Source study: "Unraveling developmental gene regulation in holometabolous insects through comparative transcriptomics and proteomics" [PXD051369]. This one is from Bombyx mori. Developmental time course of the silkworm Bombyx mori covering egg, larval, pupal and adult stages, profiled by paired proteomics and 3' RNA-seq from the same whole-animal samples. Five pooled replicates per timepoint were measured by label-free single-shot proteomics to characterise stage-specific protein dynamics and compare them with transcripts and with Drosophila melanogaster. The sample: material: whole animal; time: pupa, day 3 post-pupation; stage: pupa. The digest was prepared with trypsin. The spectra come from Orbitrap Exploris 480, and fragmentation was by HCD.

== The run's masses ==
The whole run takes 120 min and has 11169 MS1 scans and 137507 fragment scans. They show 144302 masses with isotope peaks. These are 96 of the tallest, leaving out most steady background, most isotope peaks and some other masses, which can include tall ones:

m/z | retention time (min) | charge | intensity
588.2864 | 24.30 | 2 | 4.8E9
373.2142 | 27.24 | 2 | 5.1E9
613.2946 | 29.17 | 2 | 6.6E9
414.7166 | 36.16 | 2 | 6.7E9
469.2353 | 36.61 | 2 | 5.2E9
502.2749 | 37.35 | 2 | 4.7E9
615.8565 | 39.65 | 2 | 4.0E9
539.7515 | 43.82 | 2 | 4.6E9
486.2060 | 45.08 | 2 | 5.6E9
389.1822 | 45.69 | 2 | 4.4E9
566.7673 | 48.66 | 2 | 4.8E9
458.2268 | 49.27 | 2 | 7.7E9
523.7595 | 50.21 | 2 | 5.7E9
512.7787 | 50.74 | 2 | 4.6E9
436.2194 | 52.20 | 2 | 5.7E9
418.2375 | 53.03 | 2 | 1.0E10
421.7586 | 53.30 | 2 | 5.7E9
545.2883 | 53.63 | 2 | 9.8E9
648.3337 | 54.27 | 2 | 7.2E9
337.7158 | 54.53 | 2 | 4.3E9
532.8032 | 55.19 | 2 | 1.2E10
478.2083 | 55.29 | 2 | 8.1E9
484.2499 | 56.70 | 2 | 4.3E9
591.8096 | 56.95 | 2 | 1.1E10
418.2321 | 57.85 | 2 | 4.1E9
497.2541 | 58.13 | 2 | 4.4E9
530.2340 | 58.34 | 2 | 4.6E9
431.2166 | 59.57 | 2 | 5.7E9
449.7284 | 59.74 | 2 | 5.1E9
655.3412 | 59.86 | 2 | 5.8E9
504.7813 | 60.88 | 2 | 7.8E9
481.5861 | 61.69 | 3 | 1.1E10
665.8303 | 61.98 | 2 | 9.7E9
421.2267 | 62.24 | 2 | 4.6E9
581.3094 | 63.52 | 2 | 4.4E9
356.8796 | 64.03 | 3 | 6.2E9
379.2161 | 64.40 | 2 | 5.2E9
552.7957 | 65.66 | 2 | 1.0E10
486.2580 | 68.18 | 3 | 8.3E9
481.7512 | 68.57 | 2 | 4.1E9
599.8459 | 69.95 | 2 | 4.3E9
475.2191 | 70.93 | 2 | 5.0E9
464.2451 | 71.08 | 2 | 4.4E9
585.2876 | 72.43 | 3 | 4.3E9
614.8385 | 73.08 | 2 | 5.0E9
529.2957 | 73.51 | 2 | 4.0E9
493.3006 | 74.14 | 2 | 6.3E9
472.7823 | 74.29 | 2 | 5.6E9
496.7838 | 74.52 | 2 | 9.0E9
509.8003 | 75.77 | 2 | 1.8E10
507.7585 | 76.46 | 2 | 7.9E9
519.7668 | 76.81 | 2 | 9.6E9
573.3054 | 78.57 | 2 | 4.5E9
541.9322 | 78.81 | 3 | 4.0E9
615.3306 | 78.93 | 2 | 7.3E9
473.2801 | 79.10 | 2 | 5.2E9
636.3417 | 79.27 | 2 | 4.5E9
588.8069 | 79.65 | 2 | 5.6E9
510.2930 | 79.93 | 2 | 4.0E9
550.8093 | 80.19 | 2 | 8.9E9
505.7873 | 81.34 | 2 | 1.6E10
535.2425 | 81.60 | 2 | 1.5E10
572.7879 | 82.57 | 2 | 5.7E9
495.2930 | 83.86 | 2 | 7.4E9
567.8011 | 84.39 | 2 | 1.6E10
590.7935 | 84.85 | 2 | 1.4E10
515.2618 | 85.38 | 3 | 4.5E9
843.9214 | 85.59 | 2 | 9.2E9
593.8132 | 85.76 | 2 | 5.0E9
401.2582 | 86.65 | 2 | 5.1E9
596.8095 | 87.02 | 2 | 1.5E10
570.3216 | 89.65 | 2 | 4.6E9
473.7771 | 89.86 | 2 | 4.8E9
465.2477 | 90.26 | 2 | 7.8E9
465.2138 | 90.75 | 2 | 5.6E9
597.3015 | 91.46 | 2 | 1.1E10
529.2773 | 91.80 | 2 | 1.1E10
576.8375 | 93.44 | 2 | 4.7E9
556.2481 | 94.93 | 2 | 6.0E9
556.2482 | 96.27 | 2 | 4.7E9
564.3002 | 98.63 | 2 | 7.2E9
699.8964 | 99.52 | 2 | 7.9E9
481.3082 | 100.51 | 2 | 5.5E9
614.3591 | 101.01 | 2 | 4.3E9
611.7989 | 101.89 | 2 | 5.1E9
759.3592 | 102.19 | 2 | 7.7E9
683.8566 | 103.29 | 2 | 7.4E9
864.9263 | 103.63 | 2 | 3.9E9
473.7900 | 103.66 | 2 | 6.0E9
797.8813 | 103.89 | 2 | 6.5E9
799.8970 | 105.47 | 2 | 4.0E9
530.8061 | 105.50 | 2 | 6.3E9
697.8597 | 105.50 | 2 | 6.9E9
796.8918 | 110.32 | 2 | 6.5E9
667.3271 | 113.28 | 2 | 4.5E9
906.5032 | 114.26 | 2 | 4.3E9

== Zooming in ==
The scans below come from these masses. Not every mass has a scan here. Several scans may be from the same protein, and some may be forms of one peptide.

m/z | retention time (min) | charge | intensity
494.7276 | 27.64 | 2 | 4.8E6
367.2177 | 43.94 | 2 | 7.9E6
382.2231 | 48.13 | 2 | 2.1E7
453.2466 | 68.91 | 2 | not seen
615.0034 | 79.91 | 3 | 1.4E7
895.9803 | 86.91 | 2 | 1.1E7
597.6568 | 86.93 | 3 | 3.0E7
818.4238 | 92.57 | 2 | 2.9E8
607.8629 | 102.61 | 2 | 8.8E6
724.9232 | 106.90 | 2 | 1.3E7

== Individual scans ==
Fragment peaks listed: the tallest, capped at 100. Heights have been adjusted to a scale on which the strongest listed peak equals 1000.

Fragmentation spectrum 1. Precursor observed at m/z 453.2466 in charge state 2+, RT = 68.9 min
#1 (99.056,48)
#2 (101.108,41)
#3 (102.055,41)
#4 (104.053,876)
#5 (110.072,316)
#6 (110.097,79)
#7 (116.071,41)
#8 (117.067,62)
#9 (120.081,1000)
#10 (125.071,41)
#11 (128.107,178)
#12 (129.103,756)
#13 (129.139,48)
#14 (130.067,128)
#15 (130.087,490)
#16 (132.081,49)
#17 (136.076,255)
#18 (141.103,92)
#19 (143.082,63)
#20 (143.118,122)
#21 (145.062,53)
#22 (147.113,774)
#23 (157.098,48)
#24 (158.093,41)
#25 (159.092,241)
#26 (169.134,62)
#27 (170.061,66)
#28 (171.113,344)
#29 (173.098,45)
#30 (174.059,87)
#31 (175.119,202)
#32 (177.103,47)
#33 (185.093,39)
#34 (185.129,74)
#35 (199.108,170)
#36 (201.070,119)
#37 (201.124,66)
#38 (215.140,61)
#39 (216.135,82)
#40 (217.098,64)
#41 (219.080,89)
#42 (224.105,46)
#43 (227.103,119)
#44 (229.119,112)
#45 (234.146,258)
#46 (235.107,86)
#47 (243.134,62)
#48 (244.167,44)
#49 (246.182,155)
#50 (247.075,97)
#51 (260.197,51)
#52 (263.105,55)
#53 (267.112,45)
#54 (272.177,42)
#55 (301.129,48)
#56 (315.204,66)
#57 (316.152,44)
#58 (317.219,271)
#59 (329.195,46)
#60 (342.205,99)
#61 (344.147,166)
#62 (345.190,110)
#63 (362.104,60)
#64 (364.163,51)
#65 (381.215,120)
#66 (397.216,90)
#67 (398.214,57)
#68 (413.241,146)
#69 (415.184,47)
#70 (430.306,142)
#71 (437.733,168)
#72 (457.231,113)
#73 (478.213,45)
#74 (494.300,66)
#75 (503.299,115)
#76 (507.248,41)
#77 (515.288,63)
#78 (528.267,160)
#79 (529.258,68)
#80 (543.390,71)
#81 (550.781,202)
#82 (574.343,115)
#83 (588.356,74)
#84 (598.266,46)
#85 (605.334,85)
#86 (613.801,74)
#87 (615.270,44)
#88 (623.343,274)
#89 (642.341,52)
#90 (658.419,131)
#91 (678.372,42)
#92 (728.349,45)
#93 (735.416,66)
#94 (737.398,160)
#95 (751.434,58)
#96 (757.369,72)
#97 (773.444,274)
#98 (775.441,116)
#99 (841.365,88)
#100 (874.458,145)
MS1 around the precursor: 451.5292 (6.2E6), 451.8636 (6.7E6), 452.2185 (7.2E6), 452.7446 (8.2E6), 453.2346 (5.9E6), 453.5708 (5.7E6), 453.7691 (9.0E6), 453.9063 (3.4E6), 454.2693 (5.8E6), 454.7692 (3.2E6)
Annotation: 147.113 [y1], 246.182 [y2], 317.219 [y3], 430.306 [y4], 543.390 [y5], 658.419 [y6], 773.444 [y7], 247.075 [b2], 362.104 [b3], 129.103 [y1-18], 130.087 [y1-17], 219.080 [a2], 342.205 [internal-DIL], 344.147 [internal-DDI], 413.241 [internal-DILA], 457.231 [internal-DDIL], 101.108 [imm(K)], 104.053 [imm(M)]
First choice: MDDILAVK selected as M+1 (prob. 0.99)
Protein: Ubiquitin-like domain-containing protein (A0A8R2QVD7)

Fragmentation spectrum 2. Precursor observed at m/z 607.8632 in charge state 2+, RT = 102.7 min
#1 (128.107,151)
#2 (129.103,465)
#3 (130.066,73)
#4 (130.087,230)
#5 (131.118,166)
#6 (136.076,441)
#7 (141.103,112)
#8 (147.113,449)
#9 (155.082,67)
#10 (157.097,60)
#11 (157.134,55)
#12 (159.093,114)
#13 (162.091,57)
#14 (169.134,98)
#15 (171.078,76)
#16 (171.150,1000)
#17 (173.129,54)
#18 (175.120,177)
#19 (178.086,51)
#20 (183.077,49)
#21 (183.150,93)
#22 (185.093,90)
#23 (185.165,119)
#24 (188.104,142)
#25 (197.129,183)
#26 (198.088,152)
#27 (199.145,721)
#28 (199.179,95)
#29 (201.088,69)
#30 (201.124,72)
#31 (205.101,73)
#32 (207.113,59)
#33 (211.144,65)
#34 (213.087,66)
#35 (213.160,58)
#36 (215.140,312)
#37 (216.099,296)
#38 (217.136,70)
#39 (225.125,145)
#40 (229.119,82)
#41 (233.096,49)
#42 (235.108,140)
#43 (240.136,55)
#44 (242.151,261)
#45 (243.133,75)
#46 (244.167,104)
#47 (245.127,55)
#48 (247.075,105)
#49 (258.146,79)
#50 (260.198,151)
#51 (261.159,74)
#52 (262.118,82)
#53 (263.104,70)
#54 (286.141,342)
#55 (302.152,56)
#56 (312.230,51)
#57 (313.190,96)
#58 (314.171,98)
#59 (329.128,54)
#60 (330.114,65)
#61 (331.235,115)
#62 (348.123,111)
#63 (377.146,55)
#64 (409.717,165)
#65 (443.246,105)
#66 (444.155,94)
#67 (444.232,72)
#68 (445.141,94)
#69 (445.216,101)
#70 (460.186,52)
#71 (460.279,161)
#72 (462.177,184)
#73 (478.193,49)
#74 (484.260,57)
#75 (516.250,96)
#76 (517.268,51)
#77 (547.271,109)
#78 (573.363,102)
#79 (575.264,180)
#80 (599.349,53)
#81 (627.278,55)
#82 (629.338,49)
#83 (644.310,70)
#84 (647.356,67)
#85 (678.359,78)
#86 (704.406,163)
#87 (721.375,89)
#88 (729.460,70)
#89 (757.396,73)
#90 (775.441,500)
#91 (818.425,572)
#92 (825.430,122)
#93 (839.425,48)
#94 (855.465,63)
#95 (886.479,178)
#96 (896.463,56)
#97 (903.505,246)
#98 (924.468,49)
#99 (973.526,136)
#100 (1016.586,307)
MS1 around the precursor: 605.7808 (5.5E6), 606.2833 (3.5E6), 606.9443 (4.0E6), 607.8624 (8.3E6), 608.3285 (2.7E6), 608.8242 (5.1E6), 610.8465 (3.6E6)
Annotation: 147.113 [y1], 260.198 [y2], 331.235 [y3], 460.279 [y4], 573.363 [y5], 704.406 [y6], 775.441 [y7], 903.505 [y8], 1016.586 [y9], 199.145 [b2], 312.230 [b3], 129.103 [y1-18], 130.087 [y1-17], 886.479 [y8-17], 171.150 [a2], 599.349 [precursor-17^2], 313.190 [internal-LQA], 314.171 [internal-IEA], 444.232 [internal-LQAM], 445.216 [internal-AMIE]
First choice: VVLQAMIEAIK (prob. 0.99)
Protein: Translation initiation factor eIF2B subunit alpha (733081, Q0ZB82)

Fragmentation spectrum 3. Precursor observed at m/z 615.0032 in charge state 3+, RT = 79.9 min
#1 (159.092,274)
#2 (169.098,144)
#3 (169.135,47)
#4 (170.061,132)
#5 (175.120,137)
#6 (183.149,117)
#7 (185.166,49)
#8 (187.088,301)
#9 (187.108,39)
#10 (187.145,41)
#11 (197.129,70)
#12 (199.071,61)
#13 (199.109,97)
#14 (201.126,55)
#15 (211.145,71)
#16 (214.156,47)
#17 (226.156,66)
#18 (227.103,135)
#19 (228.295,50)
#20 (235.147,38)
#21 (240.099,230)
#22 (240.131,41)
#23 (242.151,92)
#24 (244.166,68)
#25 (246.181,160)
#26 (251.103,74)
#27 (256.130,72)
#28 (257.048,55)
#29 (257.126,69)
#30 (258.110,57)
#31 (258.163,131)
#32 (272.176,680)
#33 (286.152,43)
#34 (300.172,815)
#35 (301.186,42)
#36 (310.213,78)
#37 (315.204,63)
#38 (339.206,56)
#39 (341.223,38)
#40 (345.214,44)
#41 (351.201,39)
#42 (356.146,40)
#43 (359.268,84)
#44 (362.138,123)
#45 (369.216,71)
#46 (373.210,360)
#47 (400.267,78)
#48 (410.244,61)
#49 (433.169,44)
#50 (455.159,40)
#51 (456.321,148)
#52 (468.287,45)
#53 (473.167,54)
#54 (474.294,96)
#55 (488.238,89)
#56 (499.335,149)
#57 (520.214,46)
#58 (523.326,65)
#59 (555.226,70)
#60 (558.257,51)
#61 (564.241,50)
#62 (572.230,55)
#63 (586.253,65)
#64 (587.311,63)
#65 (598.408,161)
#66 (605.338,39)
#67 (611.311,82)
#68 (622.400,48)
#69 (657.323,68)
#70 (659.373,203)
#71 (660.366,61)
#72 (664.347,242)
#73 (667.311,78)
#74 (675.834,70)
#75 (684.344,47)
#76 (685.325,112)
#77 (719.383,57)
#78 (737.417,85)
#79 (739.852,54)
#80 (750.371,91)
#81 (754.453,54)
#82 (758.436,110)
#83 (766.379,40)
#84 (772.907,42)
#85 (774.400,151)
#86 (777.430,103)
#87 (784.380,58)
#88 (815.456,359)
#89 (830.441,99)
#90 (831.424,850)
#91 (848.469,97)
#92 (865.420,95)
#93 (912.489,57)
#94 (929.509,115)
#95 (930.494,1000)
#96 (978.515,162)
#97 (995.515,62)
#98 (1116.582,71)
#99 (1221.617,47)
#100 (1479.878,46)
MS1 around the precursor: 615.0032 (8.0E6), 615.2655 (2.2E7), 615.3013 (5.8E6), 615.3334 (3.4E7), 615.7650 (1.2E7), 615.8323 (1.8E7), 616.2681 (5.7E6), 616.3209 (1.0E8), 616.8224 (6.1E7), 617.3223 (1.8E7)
Annotation: 244.166 [y2], 400.267 [y3], 499.335 [y4], 598.408 [y5], 758.436 [y6], 815.456 [y7], 978.515 [y8], 1221.617 [y10], 611.311 [y10^2], 169.098 [b2], 410.244 [b4], 523.326 [b5], 622.400 [b6], 737.417 [b7], 226.156 [y2-18], 772.907 [y13-17^2]
First choice: APIQLVDQYGC(+57.02)VVRPK (prob. 0.90)
Protein: ZP domain-containing protein (A0A8R2GBG8)

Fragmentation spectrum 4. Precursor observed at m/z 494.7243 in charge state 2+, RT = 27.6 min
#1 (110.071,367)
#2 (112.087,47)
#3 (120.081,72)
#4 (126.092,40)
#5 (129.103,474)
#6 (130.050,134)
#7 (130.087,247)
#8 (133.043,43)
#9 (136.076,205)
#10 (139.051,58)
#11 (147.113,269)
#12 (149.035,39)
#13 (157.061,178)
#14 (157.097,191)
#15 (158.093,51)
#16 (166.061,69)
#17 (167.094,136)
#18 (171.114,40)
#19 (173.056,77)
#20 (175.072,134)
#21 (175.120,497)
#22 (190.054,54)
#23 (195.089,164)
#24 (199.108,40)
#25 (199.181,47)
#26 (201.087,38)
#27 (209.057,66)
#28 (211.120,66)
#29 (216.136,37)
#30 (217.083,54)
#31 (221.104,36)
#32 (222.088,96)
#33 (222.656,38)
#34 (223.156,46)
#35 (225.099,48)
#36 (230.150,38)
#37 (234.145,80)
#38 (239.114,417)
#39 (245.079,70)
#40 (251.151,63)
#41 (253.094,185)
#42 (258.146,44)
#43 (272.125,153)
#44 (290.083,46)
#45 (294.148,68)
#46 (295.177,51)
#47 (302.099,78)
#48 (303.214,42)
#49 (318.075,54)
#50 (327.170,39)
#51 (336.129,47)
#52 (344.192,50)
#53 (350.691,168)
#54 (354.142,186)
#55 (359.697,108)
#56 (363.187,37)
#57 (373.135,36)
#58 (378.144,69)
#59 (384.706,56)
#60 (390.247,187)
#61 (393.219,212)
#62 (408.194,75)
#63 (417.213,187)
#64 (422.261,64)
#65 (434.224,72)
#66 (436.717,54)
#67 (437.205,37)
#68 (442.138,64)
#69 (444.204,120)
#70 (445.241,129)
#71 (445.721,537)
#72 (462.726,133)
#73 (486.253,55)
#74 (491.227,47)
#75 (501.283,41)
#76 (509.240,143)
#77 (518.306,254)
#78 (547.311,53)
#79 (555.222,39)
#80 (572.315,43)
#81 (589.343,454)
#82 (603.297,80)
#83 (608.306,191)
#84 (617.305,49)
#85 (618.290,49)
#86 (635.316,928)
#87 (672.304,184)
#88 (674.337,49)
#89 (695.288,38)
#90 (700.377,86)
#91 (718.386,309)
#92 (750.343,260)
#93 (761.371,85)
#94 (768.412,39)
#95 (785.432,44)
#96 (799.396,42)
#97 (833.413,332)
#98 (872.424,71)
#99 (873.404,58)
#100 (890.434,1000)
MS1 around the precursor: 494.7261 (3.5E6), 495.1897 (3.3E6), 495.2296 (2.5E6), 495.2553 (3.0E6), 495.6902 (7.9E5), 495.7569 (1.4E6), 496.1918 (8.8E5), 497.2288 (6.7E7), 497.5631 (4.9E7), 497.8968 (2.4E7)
Annotation: 147.113 [y1], 363.187 [y3], 434.224 [y4], 547.311 [y5], 799.396 [y7], 190.054 [b1], 442.138 [b3], 555.222 [b4], 129.103 [y1-18], 130.087 [y1-17], 258.146 [y2-18], 378.144 [b3-64], 491.227 [b4-64], 695.288 [b6-18], 462.726 [precursor-64^2], 110.071 [imm(H)]
First choice: (+42.01)-M(+15.99)DHIASEK (prob. 0.80); or other (prob. 0.20)
Protein: Ubiquitin-like domain-containing protein (A0A8R2QVD7), if the peptide is right

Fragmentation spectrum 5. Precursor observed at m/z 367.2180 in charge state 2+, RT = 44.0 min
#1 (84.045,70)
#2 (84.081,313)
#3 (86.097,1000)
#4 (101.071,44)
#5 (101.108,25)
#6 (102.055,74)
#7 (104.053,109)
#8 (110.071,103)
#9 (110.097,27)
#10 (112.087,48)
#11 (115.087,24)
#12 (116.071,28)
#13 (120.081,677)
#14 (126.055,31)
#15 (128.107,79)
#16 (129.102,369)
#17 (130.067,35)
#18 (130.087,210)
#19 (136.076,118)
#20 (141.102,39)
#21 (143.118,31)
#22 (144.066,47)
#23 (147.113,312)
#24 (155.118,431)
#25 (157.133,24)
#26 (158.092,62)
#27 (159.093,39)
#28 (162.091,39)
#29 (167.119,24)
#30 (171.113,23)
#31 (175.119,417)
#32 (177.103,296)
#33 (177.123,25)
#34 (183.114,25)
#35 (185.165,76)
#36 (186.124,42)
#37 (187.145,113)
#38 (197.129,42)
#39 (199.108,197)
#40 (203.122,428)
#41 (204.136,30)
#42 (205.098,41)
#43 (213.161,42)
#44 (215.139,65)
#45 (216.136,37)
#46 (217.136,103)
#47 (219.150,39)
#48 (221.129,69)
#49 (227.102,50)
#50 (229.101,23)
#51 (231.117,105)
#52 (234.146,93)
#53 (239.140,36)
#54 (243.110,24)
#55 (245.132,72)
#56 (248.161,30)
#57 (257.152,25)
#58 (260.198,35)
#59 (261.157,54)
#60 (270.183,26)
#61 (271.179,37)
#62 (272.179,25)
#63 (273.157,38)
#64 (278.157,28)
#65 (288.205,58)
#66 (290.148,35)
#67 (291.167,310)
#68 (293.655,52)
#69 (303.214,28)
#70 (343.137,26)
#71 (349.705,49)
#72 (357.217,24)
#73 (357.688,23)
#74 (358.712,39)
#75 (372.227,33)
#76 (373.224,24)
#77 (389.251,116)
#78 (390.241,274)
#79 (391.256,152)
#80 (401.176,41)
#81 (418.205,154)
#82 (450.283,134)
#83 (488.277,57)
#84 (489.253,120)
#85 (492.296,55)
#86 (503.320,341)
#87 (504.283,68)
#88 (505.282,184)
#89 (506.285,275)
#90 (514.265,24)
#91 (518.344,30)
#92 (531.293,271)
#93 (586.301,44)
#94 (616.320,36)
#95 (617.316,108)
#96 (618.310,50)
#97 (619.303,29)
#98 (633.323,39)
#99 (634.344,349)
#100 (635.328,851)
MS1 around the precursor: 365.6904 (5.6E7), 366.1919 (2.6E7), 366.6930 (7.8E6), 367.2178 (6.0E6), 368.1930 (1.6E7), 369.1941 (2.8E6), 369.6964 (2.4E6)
Annotation: 147.113 [y1], 234.146 [y2], 291.167 [y3], 503.320 [y5], 231.117 [b2], 129.102 [y1-18], 130.087 [y1-17], 216.136 [y2-18], 273.157 [y3-18], 372.227 [y4-18], 203.122 [a2], 270.183 [internal-LVG], 357.217 [internal-LVGS], 84.081 [imm(K-17)], 86.097 [imm(L/I)], 101.108 [imm(K)], 104.053 [imm(M)]
First choice: VMLVGSK (prob. 0.95)
Protein: Ubiquitin-like domain-containing protein (A0A8R2QVD7)

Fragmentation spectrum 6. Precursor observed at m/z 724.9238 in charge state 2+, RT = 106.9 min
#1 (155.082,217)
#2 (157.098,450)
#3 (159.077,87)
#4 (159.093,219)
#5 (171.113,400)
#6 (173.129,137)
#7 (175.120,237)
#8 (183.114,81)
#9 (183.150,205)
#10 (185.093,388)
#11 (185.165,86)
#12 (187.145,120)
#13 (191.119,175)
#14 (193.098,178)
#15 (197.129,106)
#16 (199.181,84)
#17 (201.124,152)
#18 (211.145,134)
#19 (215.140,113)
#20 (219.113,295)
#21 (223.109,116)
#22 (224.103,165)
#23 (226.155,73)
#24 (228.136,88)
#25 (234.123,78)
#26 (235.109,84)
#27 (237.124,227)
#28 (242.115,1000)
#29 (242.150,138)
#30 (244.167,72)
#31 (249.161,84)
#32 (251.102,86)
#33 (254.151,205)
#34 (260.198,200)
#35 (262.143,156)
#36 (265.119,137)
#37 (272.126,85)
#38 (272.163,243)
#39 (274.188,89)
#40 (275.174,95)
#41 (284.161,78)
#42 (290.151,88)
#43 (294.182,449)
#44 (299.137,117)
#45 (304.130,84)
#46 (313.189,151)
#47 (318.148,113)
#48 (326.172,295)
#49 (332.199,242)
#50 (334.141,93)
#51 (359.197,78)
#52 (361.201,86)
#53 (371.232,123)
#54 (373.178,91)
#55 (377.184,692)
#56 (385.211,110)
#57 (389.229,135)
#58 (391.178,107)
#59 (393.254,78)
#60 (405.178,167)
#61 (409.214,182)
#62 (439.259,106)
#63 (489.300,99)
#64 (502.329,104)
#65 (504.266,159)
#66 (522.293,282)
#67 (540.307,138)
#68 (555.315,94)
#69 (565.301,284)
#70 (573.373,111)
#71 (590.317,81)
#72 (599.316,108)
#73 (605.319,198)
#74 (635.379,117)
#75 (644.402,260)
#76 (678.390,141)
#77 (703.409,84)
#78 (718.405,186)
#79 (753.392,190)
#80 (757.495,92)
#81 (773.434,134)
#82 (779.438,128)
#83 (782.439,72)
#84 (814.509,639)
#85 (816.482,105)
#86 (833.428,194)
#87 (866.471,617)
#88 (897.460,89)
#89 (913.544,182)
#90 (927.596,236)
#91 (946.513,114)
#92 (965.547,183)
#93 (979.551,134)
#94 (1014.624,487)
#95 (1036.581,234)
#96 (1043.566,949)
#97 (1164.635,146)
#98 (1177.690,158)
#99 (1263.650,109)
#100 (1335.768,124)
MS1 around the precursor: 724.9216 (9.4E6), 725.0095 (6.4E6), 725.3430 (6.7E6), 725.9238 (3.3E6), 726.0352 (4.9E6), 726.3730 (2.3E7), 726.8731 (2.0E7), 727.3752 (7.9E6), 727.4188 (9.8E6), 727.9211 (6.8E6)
Annotation: 260.198 [y2], 502.329 [y4], 573.373 [y5], 644.402 [y6], 757.495 [y7], 814.509 [y8], 927.596 [y9], 1014.624 [y10], 1177.690 [y11], 1335.768 [y13], 171.113 [b2], 272.163 [b3], 371.232 [y3-18], 254.151 [b3-18], 244.167 [a3]
First choice: IGTYSLGIAALELK (prob. 0.99)
Protein: Translation initiation factor eIF2B subunit alpha (733081, Q0ZB82)

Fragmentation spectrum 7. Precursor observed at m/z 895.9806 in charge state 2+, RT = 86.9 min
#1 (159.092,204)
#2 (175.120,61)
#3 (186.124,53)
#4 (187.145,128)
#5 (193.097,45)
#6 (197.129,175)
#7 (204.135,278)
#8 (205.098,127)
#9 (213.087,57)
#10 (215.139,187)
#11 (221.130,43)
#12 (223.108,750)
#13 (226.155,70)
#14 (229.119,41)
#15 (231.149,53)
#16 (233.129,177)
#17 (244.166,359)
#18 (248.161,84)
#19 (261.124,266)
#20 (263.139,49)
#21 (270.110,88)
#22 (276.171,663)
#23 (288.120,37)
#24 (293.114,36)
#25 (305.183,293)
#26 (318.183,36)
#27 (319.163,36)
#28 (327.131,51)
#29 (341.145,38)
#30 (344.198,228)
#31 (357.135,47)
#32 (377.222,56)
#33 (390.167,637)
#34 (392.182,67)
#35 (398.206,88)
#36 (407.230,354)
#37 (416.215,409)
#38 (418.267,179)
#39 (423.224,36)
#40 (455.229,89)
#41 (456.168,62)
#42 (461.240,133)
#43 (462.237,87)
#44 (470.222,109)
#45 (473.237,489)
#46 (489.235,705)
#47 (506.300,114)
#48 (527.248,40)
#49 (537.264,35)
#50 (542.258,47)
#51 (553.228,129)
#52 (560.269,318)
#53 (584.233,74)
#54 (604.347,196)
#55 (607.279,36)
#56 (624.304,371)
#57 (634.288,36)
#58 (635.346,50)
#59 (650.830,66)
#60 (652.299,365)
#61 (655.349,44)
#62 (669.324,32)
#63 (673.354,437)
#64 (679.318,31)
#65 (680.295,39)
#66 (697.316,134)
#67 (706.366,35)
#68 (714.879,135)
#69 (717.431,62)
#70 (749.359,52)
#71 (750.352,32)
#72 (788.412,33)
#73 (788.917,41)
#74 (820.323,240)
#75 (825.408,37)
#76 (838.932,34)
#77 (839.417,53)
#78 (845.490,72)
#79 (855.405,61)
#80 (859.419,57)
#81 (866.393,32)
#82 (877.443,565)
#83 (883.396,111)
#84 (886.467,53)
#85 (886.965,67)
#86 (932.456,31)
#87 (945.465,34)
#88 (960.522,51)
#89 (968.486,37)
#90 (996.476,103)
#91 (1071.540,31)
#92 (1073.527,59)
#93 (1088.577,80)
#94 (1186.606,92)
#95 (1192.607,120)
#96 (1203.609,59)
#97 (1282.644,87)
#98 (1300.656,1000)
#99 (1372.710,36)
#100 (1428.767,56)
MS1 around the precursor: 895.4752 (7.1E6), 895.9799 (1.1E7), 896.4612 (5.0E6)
Annotation: 248.161 [y2], 305.183 [y3], 418.267 [y4], 604.347 [y5], 717.431 [y6], 845.490 [y7], 960.522 [y8], 1088.577 [y9], 1203.609 [y10], 1300.656 [y11], 650.830 [y11^2], 714.879 [y12^2], 788.412 [y13^2], 838.932 [y14^2], 215.139 [b2], 945.465 [b8], 473.237 [b8^2], 1073.527 [b9], 537.264 [b9^2], 1186.606 [b10], 1071.540 [y9-17], 1282.644 [y11-18], 706.366 [y12-17^2], 197.129 [b2-18], 344.198 [b3-18], 187.145 [a2], 886.467 [precursor-18^2], 886.965 [precursor-17^2], 341.145 [internal-PDQ], 377.222 [internal-TFK], 584.233 [internal-PDQDQ], 697.316 [internal-PDQDQL], 159.092 [imm(W)], 788.917 [y13^2+i]
First choice: LTFKPDQDQLWLGTK selected as M+1 (prob. 0.99)
Protein: Ubiquitin-like domain-containing protein (A0A8R2QVD7)

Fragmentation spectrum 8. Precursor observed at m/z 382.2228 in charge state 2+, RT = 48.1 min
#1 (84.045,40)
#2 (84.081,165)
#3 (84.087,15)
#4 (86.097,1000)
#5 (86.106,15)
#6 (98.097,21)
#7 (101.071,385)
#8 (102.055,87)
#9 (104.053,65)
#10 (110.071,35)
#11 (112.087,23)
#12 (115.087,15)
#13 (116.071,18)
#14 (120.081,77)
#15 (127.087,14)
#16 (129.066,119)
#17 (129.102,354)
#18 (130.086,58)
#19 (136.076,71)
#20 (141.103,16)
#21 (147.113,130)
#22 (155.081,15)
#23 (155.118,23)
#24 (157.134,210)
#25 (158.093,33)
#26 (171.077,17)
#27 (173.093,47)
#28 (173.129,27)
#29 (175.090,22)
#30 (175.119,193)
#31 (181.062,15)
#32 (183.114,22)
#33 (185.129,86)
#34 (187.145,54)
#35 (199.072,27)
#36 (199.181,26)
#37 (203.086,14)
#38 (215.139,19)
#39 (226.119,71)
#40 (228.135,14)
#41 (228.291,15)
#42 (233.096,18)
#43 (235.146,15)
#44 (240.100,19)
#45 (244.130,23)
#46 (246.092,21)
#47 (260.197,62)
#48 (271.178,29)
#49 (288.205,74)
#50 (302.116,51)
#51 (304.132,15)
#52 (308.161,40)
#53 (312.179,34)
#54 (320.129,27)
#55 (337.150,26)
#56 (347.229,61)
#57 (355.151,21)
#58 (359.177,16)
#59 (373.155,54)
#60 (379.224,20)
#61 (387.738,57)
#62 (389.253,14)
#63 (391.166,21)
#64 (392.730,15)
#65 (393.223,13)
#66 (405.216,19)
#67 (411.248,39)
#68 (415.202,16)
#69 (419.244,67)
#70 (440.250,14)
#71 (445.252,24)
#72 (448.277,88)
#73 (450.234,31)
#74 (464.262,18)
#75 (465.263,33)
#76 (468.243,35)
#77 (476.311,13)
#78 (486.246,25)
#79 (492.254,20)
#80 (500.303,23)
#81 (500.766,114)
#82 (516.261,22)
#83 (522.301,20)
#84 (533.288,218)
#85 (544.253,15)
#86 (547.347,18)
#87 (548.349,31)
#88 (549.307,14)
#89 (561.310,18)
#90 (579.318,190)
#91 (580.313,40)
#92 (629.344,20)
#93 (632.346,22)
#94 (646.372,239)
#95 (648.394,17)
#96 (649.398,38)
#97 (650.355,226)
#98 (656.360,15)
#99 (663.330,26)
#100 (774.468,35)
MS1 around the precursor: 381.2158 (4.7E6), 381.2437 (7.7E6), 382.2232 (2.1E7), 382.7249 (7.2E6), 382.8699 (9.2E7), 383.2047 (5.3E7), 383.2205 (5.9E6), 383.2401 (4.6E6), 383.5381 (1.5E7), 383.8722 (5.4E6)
Annotation: 147.113 [y1], 260.197 [y2], 347.229 [y3], 448.277 [y4], 579.318 [y5], 650.355 [y6], 185.129 [b2], 129.102 [y1-18], 130.086 [y1-17], 561.310 [y5-18], 632.346 [y6-18], 157.134 [a2], 302.116 [internal-MTS-18], 304.132 [internal-AMT], 320.129 [internal-MTS], 391.166 [internal-AMTS], 84.081 [imm(K-17)], 86.097 [imm(L/I)], 104.053 [imm(M)]
First choice: LAMTSIK (prob. 0.98)
Protein: Ubiquitin-like domain-containing protein (A0A8R2QVD7)
Probably co-isolated: GAEDKLNMIR/3 at m/z 382.87, with 129.066 [b2], 175.119 [y1], 288.205 [y2], 419.244 [y3], 533.288 [y4], 646.372 [y5], 774.468 [y6]

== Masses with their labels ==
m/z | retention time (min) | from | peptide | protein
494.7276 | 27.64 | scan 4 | (+42.01)-M(+15.99)DHIASEK (uncertain) | Ubiquitin-like domain-containing protein (A0A8R2QVD7), if the peptide is right
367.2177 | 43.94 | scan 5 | VMLVGSK | Ubiquitin-like domain-containing protein (A0A8R2QVD7)
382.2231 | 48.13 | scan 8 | LAMTSIK | Ubiquitin-like domain-containing protein (A0A8R2QVD7)
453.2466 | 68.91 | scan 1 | MDDILAVK selected as M+1 | Ubiquitin-like domain-containing protein (A0A8R2QVD7)
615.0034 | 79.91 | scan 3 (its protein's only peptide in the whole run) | APIQLVDQYGC(+57.02)VVRPK | ZP domain-containing protein (A0A8R2GBG8) (rests on one peptide)
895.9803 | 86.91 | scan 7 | LTFKPDQDQLWLGTK selected as M+1 | Ubiquitin-like domain-containing protein (A0A8R2QVD7)
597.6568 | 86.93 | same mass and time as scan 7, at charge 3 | LTFKPDQDQLWLGTK selected as M+1 | Ubiquitin-like domain-containing protein (A0A8R2QVD7)
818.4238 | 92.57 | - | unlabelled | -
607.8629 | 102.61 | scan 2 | VVLQAMIEAIK | Translation initiation factor eIF2B subunit alpha (Q0ZB82)
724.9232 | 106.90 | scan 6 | IGTYSLGIAALELK | Translation initiation factor eIF2B subunit alpha (Q0ZB82)

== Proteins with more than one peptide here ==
- Scans 1, 5, 7 and 8: 4 peptides of Ubiquitin-like domain-containing protein (A0A8R2QVD7). These scans cover residues 130-144, 211-225 and 231-237 of its 289 residues. Scan 4 may belong here too.
- Scans 2 and 6: 2 peptides of Translation initiation factor eIF2B subunit alpha (733081, Q0ZB82). These scans cover residues 134-144 and 211-224 of its 303 residues.